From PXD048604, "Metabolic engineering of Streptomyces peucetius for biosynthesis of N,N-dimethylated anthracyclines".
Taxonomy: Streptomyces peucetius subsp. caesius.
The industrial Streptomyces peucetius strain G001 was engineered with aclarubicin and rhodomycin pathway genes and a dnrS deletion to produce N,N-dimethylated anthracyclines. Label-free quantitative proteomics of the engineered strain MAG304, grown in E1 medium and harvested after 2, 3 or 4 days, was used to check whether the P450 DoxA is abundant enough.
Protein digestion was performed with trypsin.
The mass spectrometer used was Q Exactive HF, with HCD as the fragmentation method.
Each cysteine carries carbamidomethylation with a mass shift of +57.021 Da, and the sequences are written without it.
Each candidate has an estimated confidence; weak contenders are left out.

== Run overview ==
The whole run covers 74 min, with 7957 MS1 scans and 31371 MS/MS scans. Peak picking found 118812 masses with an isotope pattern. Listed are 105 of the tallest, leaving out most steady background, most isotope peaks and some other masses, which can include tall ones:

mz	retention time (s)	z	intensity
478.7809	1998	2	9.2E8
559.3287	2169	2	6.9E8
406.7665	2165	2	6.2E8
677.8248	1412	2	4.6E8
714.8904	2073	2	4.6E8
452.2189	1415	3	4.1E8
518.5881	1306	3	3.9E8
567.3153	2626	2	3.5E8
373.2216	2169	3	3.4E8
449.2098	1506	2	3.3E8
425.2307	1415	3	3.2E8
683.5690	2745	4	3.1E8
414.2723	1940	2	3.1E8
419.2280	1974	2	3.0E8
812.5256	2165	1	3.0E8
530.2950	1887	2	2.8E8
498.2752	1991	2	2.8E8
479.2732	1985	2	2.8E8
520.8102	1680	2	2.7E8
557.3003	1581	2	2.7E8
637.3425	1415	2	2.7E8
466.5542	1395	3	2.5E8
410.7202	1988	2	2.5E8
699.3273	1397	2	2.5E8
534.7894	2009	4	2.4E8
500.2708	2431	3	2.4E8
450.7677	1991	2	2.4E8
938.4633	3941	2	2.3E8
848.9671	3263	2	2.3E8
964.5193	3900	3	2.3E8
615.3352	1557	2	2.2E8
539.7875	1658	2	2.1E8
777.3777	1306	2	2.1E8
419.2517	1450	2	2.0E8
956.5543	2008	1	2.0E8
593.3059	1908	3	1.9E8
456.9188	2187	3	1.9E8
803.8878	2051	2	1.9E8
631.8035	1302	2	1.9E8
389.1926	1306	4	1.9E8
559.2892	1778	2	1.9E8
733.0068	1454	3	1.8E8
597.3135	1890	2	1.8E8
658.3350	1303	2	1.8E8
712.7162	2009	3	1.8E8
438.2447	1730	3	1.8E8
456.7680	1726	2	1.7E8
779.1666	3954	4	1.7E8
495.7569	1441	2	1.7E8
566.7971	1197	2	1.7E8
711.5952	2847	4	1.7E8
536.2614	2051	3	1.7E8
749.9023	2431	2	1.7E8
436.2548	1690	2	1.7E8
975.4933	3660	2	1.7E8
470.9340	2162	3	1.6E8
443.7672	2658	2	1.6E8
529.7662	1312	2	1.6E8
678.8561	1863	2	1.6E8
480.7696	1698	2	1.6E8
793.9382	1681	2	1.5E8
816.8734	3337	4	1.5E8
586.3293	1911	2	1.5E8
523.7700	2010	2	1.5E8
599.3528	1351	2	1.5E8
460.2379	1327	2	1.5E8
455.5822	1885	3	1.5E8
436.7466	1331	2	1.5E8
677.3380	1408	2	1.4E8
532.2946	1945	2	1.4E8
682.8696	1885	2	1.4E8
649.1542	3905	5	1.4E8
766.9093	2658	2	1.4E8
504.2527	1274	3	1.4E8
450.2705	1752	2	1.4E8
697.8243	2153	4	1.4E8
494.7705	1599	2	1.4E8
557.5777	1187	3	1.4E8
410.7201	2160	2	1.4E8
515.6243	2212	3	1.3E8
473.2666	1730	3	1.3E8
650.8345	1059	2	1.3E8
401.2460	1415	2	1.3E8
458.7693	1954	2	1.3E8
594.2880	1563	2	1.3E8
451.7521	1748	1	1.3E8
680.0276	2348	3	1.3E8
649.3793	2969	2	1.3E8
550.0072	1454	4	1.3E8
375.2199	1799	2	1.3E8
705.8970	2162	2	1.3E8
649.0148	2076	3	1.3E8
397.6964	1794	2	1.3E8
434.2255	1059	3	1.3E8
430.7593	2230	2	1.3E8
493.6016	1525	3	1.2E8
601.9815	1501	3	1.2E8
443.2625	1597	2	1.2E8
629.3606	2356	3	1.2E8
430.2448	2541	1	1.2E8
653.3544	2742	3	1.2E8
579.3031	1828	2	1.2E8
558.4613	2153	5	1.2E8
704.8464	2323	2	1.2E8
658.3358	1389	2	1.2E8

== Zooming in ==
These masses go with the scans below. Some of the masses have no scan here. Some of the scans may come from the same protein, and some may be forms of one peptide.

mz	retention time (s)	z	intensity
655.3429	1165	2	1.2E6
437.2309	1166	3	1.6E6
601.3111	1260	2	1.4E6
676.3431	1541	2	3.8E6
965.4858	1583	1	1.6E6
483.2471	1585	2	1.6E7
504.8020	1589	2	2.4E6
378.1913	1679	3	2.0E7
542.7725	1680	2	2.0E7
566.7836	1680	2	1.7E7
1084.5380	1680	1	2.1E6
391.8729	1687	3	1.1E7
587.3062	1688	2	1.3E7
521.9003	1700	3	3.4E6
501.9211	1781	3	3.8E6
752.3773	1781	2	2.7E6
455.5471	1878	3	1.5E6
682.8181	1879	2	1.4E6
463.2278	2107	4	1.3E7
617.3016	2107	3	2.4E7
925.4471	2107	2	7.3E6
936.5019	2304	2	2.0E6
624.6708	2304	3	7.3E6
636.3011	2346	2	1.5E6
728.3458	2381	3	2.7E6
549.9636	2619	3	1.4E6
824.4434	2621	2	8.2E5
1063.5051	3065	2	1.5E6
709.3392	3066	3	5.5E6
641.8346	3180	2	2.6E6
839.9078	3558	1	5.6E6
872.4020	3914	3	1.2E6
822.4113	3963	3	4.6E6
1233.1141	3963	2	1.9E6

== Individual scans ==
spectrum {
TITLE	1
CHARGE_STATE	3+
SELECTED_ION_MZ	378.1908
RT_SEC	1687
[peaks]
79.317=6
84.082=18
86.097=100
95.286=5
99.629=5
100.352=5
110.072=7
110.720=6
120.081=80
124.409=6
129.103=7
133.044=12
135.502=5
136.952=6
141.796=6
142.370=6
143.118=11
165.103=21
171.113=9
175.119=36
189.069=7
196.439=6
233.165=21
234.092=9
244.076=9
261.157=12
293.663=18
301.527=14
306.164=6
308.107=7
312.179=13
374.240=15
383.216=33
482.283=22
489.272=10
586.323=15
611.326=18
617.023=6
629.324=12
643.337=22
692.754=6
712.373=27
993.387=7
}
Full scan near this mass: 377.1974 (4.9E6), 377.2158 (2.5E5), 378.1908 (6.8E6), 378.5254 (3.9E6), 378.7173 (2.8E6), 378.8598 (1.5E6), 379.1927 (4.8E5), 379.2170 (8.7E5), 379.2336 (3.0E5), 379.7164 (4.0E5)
Sequence: LFCTEVAHR
Confidence: firm, 99%
Source protein: Acyl-CoA dehydrogenase family protein (OGH68_12605, A0ABY6I8C4)
Peak assignments:
ion	m/z
immonium L/I	86.097
immonium H	110.072
immonium F	120.081
immonium C(cam)	133.044
int. VA-CO	143.118
int. VA	171.113
y1	175.119
a2	233.165
b2	261.157
y5(2+)	306.164
int. FC	308.107
y2	312.179
y3	383.216
y4	482.283
y5	611.326
y6	712.373

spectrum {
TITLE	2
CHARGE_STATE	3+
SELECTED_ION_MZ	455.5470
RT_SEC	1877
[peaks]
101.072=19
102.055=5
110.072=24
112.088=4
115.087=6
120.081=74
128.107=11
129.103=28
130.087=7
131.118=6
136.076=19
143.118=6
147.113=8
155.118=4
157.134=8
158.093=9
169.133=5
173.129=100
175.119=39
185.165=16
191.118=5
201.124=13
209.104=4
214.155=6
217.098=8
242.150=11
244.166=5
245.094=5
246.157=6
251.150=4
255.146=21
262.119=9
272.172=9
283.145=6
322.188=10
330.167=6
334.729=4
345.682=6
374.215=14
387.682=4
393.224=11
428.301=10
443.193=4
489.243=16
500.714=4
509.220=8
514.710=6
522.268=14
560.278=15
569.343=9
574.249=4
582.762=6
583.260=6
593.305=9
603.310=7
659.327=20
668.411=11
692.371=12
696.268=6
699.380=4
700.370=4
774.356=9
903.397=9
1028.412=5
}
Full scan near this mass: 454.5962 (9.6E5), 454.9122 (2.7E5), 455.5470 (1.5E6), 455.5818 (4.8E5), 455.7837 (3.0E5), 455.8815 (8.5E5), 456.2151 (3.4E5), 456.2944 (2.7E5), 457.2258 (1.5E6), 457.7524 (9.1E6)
Sequence: TVFNEDHEAFR
Confidence: firm, 99%
Source protein: Acyl-CoA dehydrogenase family protein (OGH68_12605, A0ABY6I8C4)
Peak assignments:
ion	m/z
immonium E	102.055
immonium H	110.072
immonium R-NH3	112.088
immonium F	120.081
y1-NH3	158.093
a2	173.129
y1	175.119
b2	201.124
int. FN	262.119
y2	322.188
y5(2+)	330.167
y6(2+)	387.682
y3	393.224
y7-H2O(2+)	443.193
y8-NH3(2+)	500.714
y8(2+)	509.220
y4	522.268
b5-NH3	574.249
y9(2+)	582.762
y9(2+) iso1	583.260
y5	659.327
y6	774.356
y7	903.397
Likely co-fragmented peptide: ALLHAGEIADQAR (3+, m/z 455.58): y2 246.157, y3 374.215, y4 489.243, y5 560.278, b7 692.371

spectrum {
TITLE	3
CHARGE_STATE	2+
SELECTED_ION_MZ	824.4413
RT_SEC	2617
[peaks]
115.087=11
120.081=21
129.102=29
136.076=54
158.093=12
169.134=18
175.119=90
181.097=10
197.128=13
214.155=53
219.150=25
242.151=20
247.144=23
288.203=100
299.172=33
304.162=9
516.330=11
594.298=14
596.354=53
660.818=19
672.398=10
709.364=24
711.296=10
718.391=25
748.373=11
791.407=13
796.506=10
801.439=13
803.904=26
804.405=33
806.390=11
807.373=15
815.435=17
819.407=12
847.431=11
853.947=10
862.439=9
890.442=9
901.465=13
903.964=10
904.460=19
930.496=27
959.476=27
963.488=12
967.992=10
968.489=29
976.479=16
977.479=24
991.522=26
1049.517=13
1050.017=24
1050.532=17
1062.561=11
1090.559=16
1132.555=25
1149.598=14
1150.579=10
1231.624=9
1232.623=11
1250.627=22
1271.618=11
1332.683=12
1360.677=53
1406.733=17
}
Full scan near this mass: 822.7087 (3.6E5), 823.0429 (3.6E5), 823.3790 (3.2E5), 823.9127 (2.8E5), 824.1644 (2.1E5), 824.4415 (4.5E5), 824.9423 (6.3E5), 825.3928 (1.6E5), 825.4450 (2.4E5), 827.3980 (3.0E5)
Sequence: VFLRSDEEIAAEIR
Confidence: firm, 99%
Peak assignments:
ion	m/z
immonium F	120.081
y1-NH3	158.093
y1	175.119
a2	219.150
b2	247.144
y2	288.203
b4	516.330
y6	672.398
b6	718.391
y7	801.439
precursor-H2O(2+)	815.435
b7	847.431
y8	930.496
b8	976.479
y10	1132.555
b11	1231.624
b11 iso1	1232.623
y11-NH3	1271.618
a12	1332.683
b12	1360.677

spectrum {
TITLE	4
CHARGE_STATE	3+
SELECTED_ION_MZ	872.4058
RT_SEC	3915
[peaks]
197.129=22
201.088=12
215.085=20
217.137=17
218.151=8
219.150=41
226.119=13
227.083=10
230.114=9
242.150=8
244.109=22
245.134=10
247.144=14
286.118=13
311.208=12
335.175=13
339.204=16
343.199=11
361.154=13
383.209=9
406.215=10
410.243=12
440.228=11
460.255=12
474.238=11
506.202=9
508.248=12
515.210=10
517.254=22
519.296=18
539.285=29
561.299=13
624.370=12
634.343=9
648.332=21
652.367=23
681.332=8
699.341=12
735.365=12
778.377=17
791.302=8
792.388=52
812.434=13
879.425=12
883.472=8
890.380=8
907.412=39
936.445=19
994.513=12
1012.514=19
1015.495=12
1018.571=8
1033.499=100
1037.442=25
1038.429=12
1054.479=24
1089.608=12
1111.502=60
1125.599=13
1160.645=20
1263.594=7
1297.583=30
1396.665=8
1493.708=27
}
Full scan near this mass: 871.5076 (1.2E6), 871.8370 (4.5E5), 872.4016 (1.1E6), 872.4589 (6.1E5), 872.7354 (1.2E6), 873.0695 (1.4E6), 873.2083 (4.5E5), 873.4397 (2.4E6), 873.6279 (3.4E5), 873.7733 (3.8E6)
Sequence: FVSGEEMWALAMTEPGTGSDLAGMK
Confidence: fair, 65%
Other candidates: FVSGEEMWAIAMTEPGTGSDLAGMK (speculative, 25%)
These differ only by I and L, which have the same mass.
Source protein: Acyl-CoA dehydrogenase family protein (OGH68_12605, A0ABY6I8C4)
Peak assignments, assuming the first:
ion	m/z
a2	219.150
int. LAG	242.150
b2	247.144
y3	335.175
y4	406.215
y11-H2O(2+)	508.248
int. PGTGSD	515.210
y11(2+)	517.254
y5	519.296
y8	778.377
y9	879.425
y10	936.445
y11-H2O	1015.495
y11	1033.499
b9	1037.442
y13	1263.594

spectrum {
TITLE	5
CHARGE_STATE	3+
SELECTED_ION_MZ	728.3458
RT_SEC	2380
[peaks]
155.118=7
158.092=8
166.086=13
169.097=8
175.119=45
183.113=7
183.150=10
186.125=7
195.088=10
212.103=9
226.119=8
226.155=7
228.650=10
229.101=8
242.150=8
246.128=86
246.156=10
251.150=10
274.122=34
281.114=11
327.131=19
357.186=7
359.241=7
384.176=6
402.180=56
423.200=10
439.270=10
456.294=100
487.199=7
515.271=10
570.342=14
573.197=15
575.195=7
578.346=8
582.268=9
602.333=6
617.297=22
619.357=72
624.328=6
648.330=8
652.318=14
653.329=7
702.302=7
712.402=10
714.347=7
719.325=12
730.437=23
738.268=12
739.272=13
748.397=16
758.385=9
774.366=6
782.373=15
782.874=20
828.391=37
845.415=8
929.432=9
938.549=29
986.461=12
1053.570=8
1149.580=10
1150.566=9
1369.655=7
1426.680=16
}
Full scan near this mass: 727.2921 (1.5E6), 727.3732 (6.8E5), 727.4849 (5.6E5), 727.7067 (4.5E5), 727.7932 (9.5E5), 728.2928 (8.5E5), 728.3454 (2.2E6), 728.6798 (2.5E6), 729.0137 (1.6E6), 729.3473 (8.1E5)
Sequence: unassigned

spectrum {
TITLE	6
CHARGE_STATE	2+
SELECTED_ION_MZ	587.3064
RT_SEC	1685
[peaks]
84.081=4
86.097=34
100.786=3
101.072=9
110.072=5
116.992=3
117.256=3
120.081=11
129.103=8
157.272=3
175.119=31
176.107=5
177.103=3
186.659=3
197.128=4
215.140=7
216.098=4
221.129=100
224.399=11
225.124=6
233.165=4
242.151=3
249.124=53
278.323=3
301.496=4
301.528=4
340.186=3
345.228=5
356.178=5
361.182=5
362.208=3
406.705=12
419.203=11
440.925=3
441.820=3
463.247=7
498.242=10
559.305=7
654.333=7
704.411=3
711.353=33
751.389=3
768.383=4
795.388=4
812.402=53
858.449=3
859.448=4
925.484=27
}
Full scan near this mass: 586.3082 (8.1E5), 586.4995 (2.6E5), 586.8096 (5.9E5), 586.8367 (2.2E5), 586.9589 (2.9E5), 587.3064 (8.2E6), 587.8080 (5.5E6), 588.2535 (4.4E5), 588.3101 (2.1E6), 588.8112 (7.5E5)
Sequence: TFITGGVHADR
Confidence: firm, 99%
Source protein: Acyl-CoA dehydrogenase family protein (OGH68_12605, A0ABY6I8C4)
Peak assignments:
ion	m/z
immonium L/I	86.097
immonium H	110.072
immonium F	120.081
y1	175.119
int. IT-H2O	197.128
int. IT	215.140
int. TGG	216.098
a2	221.129
b2	249.124
y7(2+)	356.178
y3	361.182
b3	362.208
y8(2+)	406.705
y4	498.242
y6	654.333
y7	711.353
y8	812.402
y9	925.484

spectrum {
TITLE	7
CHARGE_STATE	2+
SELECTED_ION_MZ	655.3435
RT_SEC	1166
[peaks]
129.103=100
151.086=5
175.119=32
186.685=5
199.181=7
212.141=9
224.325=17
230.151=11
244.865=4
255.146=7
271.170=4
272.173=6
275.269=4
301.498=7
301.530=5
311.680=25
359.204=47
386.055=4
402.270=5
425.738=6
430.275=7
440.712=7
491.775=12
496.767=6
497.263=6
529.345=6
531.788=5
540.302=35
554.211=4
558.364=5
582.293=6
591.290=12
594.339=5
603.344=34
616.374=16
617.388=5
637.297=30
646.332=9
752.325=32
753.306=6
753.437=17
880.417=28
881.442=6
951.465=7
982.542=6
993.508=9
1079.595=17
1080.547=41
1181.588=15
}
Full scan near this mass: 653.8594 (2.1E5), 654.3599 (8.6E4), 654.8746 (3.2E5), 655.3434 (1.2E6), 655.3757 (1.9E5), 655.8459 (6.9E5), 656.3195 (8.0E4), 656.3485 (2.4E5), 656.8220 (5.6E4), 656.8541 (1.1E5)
Sequence: KTSLKDYDSPR
Confidence: firm, 99%
Peak assignments:
ion	m/z
y1	175.119
b2-H2O	212.141
b2	230.151
y2-NH3	255.146
b5-NH3(2+)	271.170
y2	272.173
y3	359.204
y7(2+)	440.712
y8(2+)	497.263
b5	558.364
y10-H2O(2+)	582.293
y10(2+)	591.290
y5	637.297
precursor-H2O(2+)	646.332
y6	752.325
y7	880.417
b8	951.465
y8	993.508
y9	1080.547
y10	1181.588
Likely co-fragmented peptide: TKPTQHSVAALR (2+, m/z 654.88): y5 529.345, y7 753.437, y9 982.542, y10 1079.595

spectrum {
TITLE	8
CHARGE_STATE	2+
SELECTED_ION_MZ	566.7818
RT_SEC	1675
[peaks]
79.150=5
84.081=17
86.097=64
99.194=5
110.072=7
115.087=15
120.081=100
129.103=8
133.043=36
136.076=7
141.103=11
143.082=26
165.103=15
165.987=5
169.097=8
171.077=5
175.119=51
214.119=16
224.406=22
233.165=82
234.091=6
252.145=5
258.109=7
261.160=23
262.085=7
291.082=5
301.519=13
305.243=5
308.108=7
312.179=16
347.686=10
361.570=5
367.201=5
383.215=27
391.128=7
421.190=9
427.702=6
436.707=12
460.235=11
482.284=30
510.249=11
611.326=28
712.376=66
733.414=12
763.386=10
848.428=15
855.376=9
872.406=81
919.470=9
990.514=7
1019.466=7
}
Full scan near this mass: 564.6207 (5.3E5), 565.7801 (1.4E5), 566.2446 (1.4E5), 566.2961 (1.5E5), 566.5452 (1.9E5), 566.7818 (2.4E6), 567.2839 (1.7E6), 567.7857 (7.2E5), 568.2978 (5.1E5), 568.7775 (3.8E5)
The same neutral mass as scan 1, at another charge and at about the same time. Shared peaks include scan 1's b2, y1, y2, y3, y4, y5 and y6.
Sequence: LFCTEVAHR
Confidence: firm, 99%
Source protein: Acyl-CoA dehydrogenase family protein (OGH68_12605, A0ABY6I8C4)
Peak assignments:
ion	m/z
immonium L/I	86.097
immonium H	110.072
immonium F	120.081
immonium C(cam)	133.043
y1	175.119
a2	233.165
int. CT-CO	234.091
b2	261.160
int. CT	262.085
int. FC	308.108
y2	312.179
y6-H2O(2+)	347.686
y3	383.215
int. CTE	391.128
b3	421.190
y7-H2O(2+)	427.702
y7(2+)	436.707
y4	482.284
y5	611.326
y6	712.376
y7-NH3	855.376
y7	872.406
y8	1019.466

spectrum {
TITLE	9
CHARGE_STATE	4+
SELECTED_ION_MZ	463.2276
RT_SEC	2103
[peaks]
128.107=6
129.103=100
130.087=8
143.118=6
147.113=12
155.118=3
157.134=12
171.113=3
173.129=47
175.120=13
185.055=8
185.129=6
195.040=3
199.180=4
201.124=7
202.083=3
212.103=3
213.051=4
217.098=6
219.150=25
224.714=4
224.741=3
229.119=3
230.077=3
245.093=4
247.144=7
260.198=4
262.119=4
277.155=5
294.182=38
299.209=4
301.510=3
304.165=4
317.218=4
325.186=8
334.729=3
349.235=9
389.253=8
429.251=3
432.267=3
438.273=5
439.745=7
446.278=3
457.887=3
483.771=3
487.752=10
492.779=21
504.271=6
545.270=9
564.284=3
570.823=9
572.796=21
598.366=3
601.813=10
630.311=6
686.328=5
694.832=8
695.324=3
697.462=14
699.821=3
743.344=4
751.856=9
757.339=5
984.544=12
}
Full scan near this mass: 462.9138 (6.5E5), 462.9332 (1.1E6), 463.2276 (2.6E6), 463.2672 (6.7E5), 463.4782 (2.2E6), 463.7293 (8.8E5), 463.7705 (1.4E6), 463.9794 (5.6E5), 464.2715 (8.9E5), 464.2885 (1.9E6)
Compared with scan 2, the neutral mass is about 485.26 Da heavier. The peaks in common include scan 2's b2 and y1. Shifted by that mass, divided by the ion's charge: scan 2's y5(2+) to 572.796 (y9(2+) here), y6(2+) to 630.311 (y10(2+) here), y8(2+) to 751.856 (y12(2+) here).
Sequence: TVFNEDHEAFRDTIR
Confidence: firm, 99%
Source protein: Acyl-CoA dehydrogenase family protein (OGH68_12605, A0ABY6I8C4)
Peak assignments:
ion	m/z
a2	173.129
y1	175.120
b2	201.124
y3	389.253
y7(2+)	439.745
y4	504.271
y9-NH3(2+)	564.284
y9(2+)	572.796
y10(2+)	630.311
y11-NH3(2+)	686.328
y11(2+)	694.832
y12-NH3(2+)	743.344
y12(2+)	751.856

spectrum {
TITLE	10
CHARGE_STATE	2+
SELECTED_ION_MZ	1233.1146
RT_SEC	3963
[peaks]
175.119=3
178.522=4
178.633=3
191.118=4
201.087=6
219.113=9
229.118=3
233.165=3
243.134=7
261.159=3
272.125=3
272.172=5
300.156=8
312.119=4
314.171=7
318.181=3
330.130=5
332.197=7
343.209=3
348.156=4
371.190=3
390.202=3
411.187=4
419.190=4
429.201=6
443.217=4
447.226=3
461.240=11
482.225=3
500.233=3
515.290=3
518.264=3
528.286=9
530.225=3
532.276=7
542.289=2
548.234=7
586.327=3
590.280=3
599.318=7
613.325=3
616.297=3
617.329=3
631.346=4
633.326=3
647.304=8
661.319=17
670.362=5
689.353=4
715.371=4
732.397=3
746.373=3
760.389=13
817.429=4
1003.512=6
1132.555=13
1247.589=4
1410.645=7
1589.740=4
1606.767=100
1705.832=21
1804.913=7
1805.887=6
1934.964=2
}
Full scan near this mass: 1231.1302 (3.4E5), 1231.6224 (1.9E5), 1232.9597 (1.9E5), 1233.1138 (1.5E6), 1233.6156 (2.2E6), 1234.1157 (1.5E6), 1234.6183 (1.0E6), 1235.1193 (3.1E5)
Sequence: AFIEAEVVPVYDEWFAAGQAPR
Confidence: firm, 99%
Source protein: Acyl-CoA dehydrogenase family protein (OGH68_12605, A0ABY6I8C4)
Peak assignments:
ion	m/z
y1	175.119
a2	191.118
int. EA	201.087
b2	219.113
int. EV	229.118
int. FI-CO	233.165
int. IE	243.134
int. FI	261.159
y2	272.172
int. AEV	300.156
int. EAE-H2O	312.119
int. IEA	314.171
int. EAE	330.130
b3	332.197
y3	343.209
int. FIE	390.202
int. EAEV	429.201
int. IEAE	443.217
b4	461.240
y5	528.286
b5	532.276
a6	633.326
b6	661.319
y7	670.362
a7	732.397
b7	760.389
y8	817.429
y9	1003.512
y10	1132.555
y11	1247.589
y12	1410.645
y14-NH3	1589.740
y14	1606.767
y15	1705.832
y16	1804.913

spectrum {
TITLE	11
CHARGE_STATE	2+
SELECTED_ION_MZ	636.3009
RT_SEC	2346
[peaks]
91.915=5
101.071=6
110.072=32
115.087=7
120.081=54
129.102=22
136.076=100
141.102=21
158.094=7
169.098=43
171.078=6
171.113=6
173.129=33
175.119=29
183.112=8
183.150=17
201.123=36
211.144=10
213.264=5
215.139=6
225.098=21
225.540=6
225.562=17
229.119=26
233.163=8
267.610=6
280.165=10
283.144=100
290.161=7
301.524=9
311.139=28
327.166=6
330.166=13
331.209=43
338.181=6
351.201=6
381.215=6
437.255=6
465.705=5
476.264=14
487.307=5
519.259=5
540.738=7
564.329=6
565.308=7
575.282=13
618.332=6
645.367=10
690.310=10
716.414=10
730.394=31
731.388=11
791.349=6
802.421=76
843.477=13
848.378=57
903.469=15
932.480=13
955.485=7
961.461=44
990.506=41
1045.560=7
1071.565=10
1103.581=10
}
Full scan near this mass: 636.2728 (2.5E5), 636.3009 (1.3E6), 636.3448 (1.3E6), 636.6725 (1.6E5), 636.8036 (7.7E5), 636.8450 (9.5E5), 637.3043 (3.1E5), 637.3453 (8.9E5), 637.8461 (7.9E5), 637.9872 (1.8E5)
Sequence: YFLGTDEDGVR
Confidence: firm, 99%
Source protein: NAD(+) diphosphatase (nudC, A0ABY6IEX2)
Peak assignments:
ion	m/z
immonium F	120.081
immonium Y	136.076
y1-NH3	158.094
int. LG	171.113
y1	175.119
a2	283.144
b2	311.139
y3	331.209
y5	575.282
y6	690.310
y7	791.349
y8	848.378
y9	961.461

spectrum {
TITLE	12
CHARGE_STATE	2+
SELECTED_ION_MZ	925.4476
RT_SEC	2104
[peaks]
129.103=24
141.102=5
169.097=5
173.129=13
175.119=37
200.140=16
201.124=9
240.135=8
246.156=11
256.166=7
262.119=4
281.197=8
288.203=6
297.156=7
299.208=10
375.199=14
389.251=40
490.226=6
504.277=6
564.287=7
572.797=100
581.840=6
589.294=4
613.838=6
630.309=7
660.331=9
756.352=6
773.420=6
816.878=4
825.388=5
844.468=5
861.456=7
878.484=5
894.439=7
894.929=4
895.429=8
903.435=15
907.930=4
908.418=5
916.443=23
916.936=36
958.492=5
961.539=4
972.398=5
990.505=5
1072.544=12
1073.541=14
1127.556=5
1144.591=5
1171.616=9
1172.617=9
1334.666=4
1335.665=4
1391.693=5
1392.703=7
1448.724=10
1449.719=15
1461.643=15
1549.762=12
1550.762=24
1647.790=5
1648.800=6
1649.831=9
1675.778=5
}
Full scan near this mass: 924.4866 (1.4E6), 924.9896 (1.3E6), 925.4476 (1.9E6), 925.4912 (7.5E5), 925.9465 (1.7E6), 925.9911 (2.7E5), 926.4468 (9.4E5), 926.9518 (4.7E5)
Same neutral mass as scan 9, in a different charge state and at about the same time. The peaks in common include scan 9's b2, y1, y3, y4, y9(2+) and y10(2+).
Sequence: TVFNEDHEAFRDTIR
Confidence: firm, 99%
Source protein: Acyl-CoA dehydrogenase family protein (OGH68_12605, A0ABY6I8C4)
Peak assignments:
ion	m/z
a2	173.129
y1	175.119
b2	201.124
int. FN	262.119
y2	288.203
y3	389.251
int. VFNE	490.226
y4	504.277
y9-NH3(2+)	564.287
y9(2+)	572.797
y10(2+)	630.309
y13-NH3(2+)	816.878
y13(2+)	825.388
y7-NH3	861.456
y7	878.484
precursor-H2O(2+)	916.443
precursor-NH3(2+)	916.936
b8	972.398
y8-NH3	990.505
y9-NH3	1127.556
y9	1144.591
b12	1461.643
b14	1675.778

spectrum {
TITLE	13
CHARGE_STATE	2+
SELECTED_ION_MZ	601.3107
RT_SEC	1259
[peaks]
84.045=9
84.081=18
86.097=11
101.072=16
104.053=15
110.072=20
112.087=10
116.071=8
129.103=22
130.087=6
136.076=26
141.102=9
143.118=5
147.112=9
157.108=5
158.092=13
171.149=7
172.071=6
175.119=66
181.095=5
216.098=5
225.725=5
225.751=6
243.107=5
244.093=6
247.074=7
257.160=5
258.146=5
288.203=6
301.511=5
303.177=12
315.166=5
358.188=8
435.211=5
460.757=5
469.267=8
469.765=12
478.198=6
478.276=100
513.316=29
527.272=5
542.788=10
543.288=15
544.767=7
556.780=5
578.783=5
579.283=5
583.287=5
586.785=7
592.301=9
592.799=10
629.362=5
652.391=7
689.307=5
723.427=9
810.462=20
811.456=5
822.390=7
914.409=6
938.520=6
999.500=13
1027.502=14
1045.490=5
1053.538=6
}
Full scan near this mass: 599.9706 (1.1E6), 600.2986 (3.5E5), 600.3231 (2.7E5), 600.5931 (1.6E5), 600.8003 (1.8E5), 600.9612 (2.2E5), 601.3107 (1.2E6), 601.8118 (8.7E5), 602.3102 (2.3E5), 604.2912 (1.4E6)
Sequence: MDQSARPAGLR
Confidence: fair, 65%
Other candidates: other (speculative, 35%)
Source protein: NAD(+) diphosphatase (nudC, A0ABY6IEX2), if the peptide is right
Peak assignments:
ion	m/z
immonium Q-NH3	84.045
immonium L/I	86.097
immonium Q	101.072
immonium M	104.053
immonium R-NH3	112.087
y1-H2O	157.108
y1-NH3	158.092
y1	175.119
int. QS	216.098
int. DQ	244.093
b2	247.074
y5(2+)	257.160
y2	288.203
y9-H2O(2+)	469.267
y9-NH3(2+)	469.765
y9(2+)	478.276
y5	513.316
y10-NH3(2+)	527.272
precursor-H2O(2+)	592.301
precursor-NH3(2+)	592.799
y6-NH3	652.391
b6	689.307
y7-NH3	723.427
y8-NH3	810.462
b9	914.409
y9-NH3	938.520
a10	999.500
b10	1027.502
y10-NH3	1053.538

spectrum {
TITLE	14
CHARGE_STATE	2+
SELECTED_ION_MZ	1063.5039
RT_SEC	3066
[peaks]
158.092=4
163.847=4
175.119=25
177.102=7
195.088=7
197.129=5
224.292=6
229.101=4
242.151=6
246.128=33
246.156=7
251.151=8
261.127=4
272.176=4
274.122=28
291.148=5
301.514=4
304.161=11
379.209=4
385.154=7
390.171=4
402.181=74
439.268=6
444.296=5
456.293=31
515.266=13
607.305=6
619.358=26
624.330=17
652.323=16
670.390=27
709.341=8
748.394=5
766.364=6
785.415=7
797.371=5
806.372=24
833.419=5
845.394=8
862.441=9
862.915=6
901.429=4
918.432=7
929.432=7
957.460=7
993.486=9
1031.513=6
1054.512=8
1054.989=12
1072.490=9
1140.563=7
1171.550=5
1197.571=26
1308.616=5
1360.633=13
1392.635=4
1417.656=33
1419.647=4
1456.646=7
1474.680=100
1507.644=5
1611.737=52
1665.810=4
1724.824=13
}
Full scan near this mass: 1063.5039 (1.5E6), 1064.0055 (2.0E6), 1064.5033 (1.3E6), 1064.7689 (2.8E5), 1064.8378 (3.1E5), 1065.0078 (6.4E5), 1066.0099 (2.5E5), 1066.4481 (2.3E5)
Sequence: CLQLHGGYGFMNEYPIAR
Confidence: firm, 99%
Source protein: Acyl-CoA dehydrogenase family protein (OGH68_12605, A0ABY6I8C4)
Peak assignments:
ion	m/z
y1-NH3	158.092
y1	175.119
int. HG	195.088
int. LQ	242.151
a2	246.128
y2	246.156
int. LH	251.151
b2	274.122
int. QLH	379.209
b3-NH3	385.154
b3	402.181
y4-NH3	439.268
y4	456.293
b4	515.266
y5	619.358
a5	624.330
b5	652.323
b6	709.341
y6	748.394
b7	766.364
y14-H2O(2+)	797.371
y14(2+)	806.372
y7	862.441
y15(2+)	862.915
a8	901.429
y16-NH3(2+)	918.432
b8	929.432
y8	993.486
precursor-NH3(2+)	1054.989
y10	1197.571
y11	1360.633
y12	1417.656
y13	1474.680
b13	1507.644
y14	1611.737
y15	1724.824

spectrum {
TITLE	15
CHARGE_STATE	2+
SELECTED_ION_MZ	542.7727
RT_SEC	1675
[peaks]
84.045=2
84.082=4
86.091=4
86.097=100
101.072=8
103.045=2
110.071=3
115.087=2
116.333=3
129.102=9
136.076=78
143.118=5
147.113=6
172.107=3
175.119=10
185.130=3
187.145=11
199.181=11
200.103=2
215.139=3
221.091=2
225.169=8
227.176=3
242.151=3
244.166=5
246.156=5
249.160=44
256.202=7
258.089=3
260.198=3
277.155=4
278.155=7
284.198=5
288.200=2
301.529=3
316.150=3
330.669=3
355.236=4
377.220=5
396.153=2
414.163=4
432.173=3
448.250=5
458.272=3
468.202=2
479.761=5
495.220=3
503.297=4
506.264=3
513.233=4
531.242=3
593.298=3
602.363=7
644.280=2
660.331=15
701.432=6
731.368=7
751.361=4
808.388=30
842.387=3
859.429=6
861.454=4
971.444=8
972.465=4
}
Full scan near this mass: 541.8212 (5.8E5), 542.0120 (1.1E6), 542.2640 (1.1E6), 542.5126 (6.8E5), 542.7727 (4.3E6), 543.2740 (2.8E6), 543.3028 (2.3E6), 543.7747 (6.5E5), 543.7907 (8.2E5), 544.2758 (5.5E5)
Sequence: IYGGTSEVMK
Confidence: firm, 99%
Source protein: Acyl-CoA dehydrogenase family protein (OGH68_12605, A0ABY6I8C4)
Peak assignments:
ion	m/z
immonium E-H2O	84.045
immonium K-NH3	84.082
immonium L/I	86.097
y1-H2O	129.102
immonium Y	136.076
y1	147.113
int. YG	221.091
a2	249.160
b2	277.155
y2	278.155
int. SEV	316.150
y3	377.220
y4	506.264
y5	593.298
y7	751.361
y8	808.388
y9	971.444
Likely co-fragmented peptide: LLQAPDTATR (2+, m/z 543.30): y1 175.119, b2 227.176, b3 355.236, y4 448.250, y6 660.331, y7 731.368, y8 859.429

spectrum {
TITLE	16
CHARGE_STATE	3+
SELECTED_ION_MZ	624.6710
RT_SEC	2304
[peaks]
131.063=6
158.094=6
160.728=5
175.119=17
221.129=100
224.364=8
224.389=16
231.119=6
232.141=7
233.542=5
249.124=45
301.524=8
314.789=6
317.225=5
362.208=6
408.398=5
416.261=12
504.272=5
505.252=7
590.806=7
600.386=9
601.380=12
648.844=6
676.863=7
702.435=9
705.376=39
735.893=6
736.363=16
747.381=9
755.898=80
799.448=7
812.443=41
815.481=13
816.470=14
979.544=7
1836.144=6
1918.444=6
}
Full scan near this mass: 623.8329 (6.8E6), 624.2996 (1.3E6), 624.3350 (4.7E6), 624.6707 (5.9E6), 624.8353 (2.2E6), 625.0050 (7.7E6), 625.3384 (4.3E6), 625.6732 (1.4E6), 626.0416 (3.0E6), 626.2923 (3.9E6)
Relative to scan 6, the neutral mass is about 698.39 Da heavier. Shared peaks include that scan's b2, b3 and y1. Shifted by that mass, divided by the ion's charge: scan 6's y7(2+) to 705.376 (y13(2+) here), y8(2+) to 755.898 (y14(2+) here).
Sequence: TFITGGVHADRVIVCAR
Confidence: good, 90%
Source protein: Acyl-CoA dehydrogenase family protein (OGH68_12605, A0ABY6I8C4)
Peak assignments:
ion	m/z
y1-NH3	158.094
y1	175.119
a2	221.129
b2	249.124
b3	362.208
y14(3+)	504.272
y4	505.252
y12(2+)	676.863
y13(2+)	705.376
y14-NH3(2+)	747.381
y14(2+)	755.898
y15(2+)	812.443

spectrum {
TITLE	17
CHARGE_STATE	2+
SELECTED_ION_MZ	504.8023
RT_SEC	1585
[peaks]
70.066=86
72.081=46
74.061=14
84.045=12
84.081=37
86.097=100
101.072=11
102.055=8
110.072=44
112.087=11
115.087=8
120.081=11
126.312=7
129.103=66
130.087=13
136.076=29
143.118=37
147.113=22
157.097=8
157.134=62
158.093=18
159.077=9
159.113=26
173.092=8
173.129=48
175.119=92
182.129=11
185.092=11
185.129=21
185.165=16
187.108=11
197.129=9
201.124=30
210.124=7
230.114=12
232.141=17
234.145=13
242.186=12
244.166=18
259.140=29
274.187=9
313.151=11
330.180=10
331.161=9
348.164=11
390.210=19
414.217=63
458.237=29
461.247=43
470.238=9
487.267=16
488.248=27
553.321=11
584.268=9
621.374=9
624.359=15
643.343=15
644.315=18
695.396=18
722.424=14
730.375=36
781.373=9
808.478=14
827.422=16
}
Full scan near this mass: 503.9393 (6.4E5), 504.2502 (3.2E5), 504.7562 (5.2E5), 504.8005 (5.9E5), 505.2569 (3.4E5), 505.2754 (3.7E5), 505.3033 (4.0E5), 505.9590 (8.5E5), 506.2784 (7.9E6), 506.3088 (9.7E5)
Sequence: TVIAAAGHIR
Confidence: firm, 99%
Source protein: NAD(+) diphosphatase (nudC, A0ABY6IEX2)
Peak assignments:
ion	m/z
immonium V	72.081
a1	74.061
immonium L/I	86.097
immonium H	110.072
immonium R-NH3	112.087
y1-NH3	158.093
a2	173.129
y1	175.119
b2	201.124
y5	553.321
y6	624.359
y7	695.396
y8	808.478

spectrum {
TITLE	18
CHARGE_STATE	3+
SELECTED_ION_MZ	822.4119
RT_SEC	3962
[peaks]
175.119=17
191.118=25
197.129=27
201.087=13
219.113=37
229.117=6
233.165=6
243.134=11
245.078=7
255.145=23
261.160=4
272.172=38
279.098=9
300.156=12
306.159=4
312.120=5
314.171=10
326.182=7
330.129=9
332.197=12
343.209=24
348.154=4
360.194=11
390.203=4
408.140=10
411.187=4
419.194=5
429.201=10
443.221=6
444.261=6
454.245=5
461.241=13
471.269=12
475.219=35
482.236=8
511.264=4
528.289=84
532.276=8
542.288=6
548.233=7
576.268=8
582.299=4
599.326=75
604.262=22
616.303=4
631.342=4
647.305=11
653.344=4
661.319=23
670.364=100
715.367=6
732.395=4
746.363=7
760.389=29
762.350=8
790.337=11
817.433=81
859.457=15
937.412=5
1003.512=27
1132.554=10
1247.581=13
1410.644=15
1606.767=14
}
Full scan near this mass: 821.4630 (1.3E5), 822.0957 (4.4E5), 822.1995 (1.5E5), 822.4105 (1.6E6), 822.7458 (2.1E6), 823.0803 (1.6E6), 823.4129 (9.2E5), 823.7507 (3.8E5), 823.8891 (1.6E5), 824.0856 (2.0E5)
Same neutral mass as scan 10, at another charge and at about the same time. Recurring here: that scan's y5, y7, y8, y9, y10, y11, y12 and y14.
Sequence: AFIEAEVVPVYDEWFAAGQAPR
Confidence: firm, 99%
Source protein: Acyl-CoA dehydrogenase family protein (OGH68_12605, A0ABY6I8C4)
Peak assignments:
ion	m/z
y1	175.119
a2	191.118
int. VP	197.129
int. EA	201.087
b2	219.113
int. EV	229.117
int. FI-CO	233.165
int. IE	243.134
int. DE	245.078
y2-NH3	255.145
int. FI	261.160
y2	272.172
int. YD	279.098
int. AEV	300.156
int. EAE-H2O	312.120
int. IEA	314.171
y3-NH3	326.182
int. EAE	330.129
b3	332.197
y3	343.209
int. PVY	360.194
int. FIE	390.203
int. YDE	408.140
int. EAEV	429.201
y4-NH3	454.245
b4	461.241
y4	471.269
int. PVYD	475.219
y5-NH3	511.264
y5	528.289
b5	532.276
y6-NH3	582.299
y6	599.326
int. PVYDE	604.262
b6	661.319
y7	670.364
a7	732.395
y13-H2O(2+)	746.363
b7	760.389
int. PVYDEW	790.337
y8	817.433
b8	859.457
y9	1003.512
y10	1132.554
y11	1247.581
y12	1410.644
y14	1606.767

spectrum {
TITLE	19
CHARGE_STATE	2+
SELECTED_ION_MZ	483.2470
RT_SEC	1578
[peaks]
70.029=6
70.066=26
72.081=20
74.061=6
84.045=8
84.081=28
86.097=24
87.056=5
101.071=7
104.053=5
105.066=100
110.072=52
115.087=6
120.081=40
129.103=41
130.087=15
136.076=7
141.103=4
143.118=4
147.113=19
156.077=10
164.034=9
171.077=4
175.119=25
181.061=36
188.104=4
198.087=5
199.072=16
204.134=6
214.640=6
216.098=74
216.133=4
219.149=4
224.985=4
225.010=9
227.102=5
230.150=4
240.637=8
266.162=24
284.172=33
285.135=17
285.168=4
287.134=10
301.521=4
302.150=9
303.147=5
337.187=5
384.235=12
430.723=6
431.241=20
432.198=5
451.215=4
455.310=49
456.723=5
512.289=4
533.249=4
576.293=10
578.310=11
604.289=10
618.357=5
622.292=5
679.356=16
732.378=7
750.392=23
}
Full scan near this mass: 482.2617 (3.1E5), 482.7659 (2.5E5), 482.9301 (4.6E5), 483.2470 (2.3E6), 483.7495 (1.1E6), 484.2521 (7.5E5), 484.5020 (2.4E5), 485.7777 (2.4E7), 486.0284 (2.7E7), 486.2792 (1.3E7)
Sequence: SQATFFHK
Confidence: firm, 99%
Peak assignments:
ion	m/z
immonium T	74.061
immonium Q-NH3	84.045
immonium K-NH3	84.081
immonium Q	101.071
immonium H	110.072
immonium F	120.081
y1-H2O	129.103
y1-NH3	130.087
y1	147.113
a2	188.104
b2-H2O	198.087
b2-NH3	199.072
b2	216.098
y2-H2O	266.162
y2	284.172
b3	287.134
y7-H2O(2+)	430.723
y3	431.241
int. TFFH	533.249
y4	578.310
y5	679.356
y6-H2O	732.378
y6	750.392

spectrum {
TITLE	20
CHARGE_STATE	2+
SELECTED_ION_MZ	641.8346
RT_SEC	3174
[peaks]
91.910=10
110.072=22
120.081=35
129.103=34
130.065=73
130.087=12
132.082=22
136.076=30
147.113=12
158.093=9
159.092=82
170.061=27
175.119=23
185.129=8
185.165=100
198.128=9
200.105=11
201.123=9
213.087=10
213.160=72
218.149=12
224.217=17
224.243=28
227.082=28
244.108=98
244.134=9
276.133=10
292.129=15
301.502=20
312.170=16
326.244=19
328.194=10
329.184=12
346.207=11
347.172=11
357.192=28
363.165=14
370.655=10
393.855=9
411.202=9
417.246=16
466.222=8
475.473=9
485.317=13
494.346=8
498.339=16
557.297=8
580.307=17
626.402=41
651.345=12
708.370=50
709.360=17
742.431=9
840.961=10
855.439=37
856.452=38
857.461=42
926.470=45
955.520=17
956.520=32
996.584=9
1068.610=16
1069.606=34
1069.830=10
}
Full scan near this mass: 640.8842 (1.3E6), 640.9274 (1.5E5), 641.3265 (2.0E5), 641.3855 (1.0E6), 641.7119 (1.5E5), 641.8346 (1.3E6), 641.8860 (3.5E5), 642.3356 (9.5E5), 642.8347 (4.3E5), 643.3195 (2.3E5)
Sequence: WGIAFGAYAQAK
Confidence: firm, 99%
Source protein: Acyl-CoA dehydrogenase family protein (OGH68_12605, A0ABY6I8C4)
Peak assignments:
ion	m/z
immonium F	120.081
y1-H2O	129.103
y1-NH3	130.087
immonium Y	136.076
y1	147.113
immonium W	159.092
y2-NH3	201.123
y2	218.149
b2	244.108
int. AFG	276.133
int. GAY	292.129
y3-NH3	329.184
y3	346.207
int. AFGA	347.172
b3	357.192
int. YAQ	363.165
y4	417.246
b5-H2O	557.297
y5	580.307
y6	651.345
y7	708.370
y8	855.439
y9	926.470
Likely co-fragmented peptide: VLLVDDQPLLR (2+, m/z 640.89): y1 175.119, b2 213.160, b3 326.244, y4 498.339, y5 626.402, y7 856.452, y8 955.520, y9 1068.610

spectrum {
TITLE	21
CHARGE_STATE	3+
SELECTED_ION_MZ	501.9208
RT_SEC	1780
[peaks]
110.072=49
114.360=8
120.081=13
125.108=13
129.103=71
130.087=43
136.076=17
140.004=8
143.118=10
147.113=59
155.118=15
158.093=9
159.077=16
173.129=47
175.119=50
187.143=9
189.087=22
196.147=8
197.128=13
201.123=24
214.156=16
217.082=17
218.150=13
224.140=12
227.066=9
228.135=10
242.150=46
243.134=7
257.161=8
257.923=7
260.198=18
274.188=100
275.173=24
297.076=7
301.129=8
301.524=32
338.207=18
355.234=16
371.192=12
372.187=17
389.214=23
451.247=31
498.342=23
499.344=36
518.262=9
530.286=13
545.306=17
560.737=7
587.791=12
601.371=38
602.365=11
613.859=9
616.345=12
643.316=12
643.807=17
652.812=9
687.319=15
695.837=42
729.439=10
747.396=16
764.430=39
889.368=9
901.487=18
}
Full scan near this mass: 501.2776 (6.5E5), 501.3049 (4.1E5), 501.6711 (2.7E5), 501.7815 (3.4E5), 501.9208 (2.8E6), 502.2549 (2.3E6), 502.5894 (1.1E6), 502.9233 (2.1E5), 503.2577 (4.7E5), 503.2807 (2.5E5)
Sequence: LSEDGTHYVLNGAK
Confidence: firm, 99%
Source protein: Acyl-CoA dehydrogenase family protein (OGH68_12605, A0ABY6I8C4)
Peak assignments:
ion	m/z
immonium H	110.072
y1-H2O	129.103
y1-NH3	130.087
immonium Y	136.076
y1	147.113
int. GT	159.077
a2	173.129
int. SE-CO	189.087
b2	201.123
int. SE	217.082
y2	218.150
int. LN	228.135
y3-H2O	257.161
y3	275.173
int. HY	301.129
y4-NH3	372.187
y4	389.214
y8(2+)	451.247
y10(2+)	530.286
y11(2+)	587.791
y6	601.371
y12-H2O(2+)	643.316
b12(2+)	643.807
y13-NH3(2+)	687.319
y13(2+)	695.837
y7-NH3	747.396
y7	764.430
y8	901.487

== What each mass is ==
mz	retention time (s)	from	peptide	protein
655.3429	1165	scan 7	KTSLKDYDSPR	-
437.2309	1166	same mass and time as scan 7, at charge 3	KTSLKDYDSPR	-
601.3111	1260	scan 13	MDQSARPAGLR (uncertain)	nudC, if the peptide is right
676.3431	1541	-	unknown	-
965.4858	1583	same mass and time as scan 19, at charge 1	SQATFFHK	-
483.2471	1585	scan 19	SQATFFHK	-
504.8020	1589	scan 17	TVIAAAGHIR	nudC
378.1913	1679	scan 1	LFCTEVAHR	Acyl-CoA dehydrogenase family protein (A0ABY6I8C4)
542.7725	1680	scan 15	IYGGTSEVMK	Acyl-CoA dehydrogenase family protein (A0ABY6I8C4)
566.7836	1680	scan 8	LFCTEVAHR	Acyl-CoA dehydrogenase family protein (A0ABY6I8C4)
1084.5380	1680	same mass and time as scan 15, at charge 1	IYGGTSEVMK	Acyl-CoA dehydrogenase family protein (A0ABY6I8C4)
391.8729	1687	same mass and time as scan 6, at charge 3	TFITGGVHADR	Acyl-CoA dehydrogenase family protein (A0ABY6I8C4)
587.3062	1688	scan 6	TFITGGVHADR	Acyl-CoA dehydrogenase family protein (A0ABY6I8C4)
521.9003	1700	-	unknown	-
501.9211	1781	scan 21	LSEDGTHYVLNGAK	Acyl-CoA dehydrogenase family protein (A0ABY6I8C4)
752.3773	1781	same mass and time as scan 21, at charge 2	LSEDGTHYVLNGAK	Acyl-CoA dehydrogenase family protein (A0ABY6I8C4)
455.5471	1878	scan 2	TVFNEDHEAFR	Acyl-CoA dehydrogenase family protein (A0ABY6I8C4)
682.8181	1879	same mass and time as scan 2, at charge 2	TVFNEDHEAFR	Acyl-CoA dehydrogenase family protein (A0ABY6I8C4)
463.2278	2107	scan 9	TVFNEDHEAFRDTIR	Acyl-CoA dehydrogenase family protein (A0ABY6I8C4)
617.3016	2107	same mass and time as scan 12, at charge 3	TVFNEDHEAFRDTIR	Acyl-CoA dehydrogenase family protein (A0ABY6I8C4)
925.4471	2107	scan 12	TVFNEDHEAFRDTIR	Acyl-CoA dehydrogenase family protein (A0ABY6I8C4)
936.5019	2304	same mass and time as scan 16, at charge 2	TFITGGVHADRVIVCAR	Acyl-CoA dehydrogenase family protein (A0ABY6I8C4)
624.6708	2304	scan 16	TFITGGVHADRVIVCAR	Acyl-CoA dehydrogenase family protein (A0ABY6I8C4)
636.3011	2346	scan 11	YFLGTDEDGVR	nudC
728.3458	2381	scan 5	unknown	-
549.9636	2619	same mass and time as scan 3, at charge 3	VFLRSDEEIAAEIR	-
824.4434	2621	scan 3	VFLRSDEEIAAEIR	-
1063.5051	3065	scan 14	CLQLHGGYGFMNEYPIAR	Acyl-CoA dehydrogenase family protein (A0ABY6I8C4)
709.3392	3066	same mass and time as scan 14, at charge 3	CLQLHGGYGFMNEYPIAR	Acyl-CoA dehydrogenase family protein (A0ABY6I8C4)
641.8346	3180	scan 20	WGIAFGAYAQAK	Acyl-CoA dehydrogenase family protein (A0ABY6I8C4)
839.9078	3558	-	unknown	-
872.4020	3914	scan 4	FVSGEEMWALAMTEPGTGSDLAGMK (I or L uncertain)	Acyl-CoA dehydrogenase family protein (A0ABY6I8C4)
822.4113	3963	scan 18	AFIEAEVVPVYDEWFAAGQAPR	Acyl-CoA dehydrogenase family protein (A0ABY6I8C4)
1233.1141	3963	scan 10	AFIEAEVVPVYDEWFAAGQAPR	Acyl-CoA dehydrogenase family protein (A0ABY6I8C4)

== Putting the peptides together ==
- Scans 1, 2, 4, 6, 8, 9, 10, 12, 14, 15, 16, 18, 20 and 21: 11 peptides of Acyl-CoA dehydrogenase family protein (OGH68_12605, A0ABY6I8C4). These scans cover residues 4-40, 115-139, 144-174, 250-261, 327-335, 340-357 and 367-376 of its 385 residues.
- Scans 11 and 17: 2 peptides of NAD(+) diphosphatase (nudC, A0ABY6IEX2). These scans cover residues 82-92 and 152-161 of its 316 residues. Scan 13 may belong here too.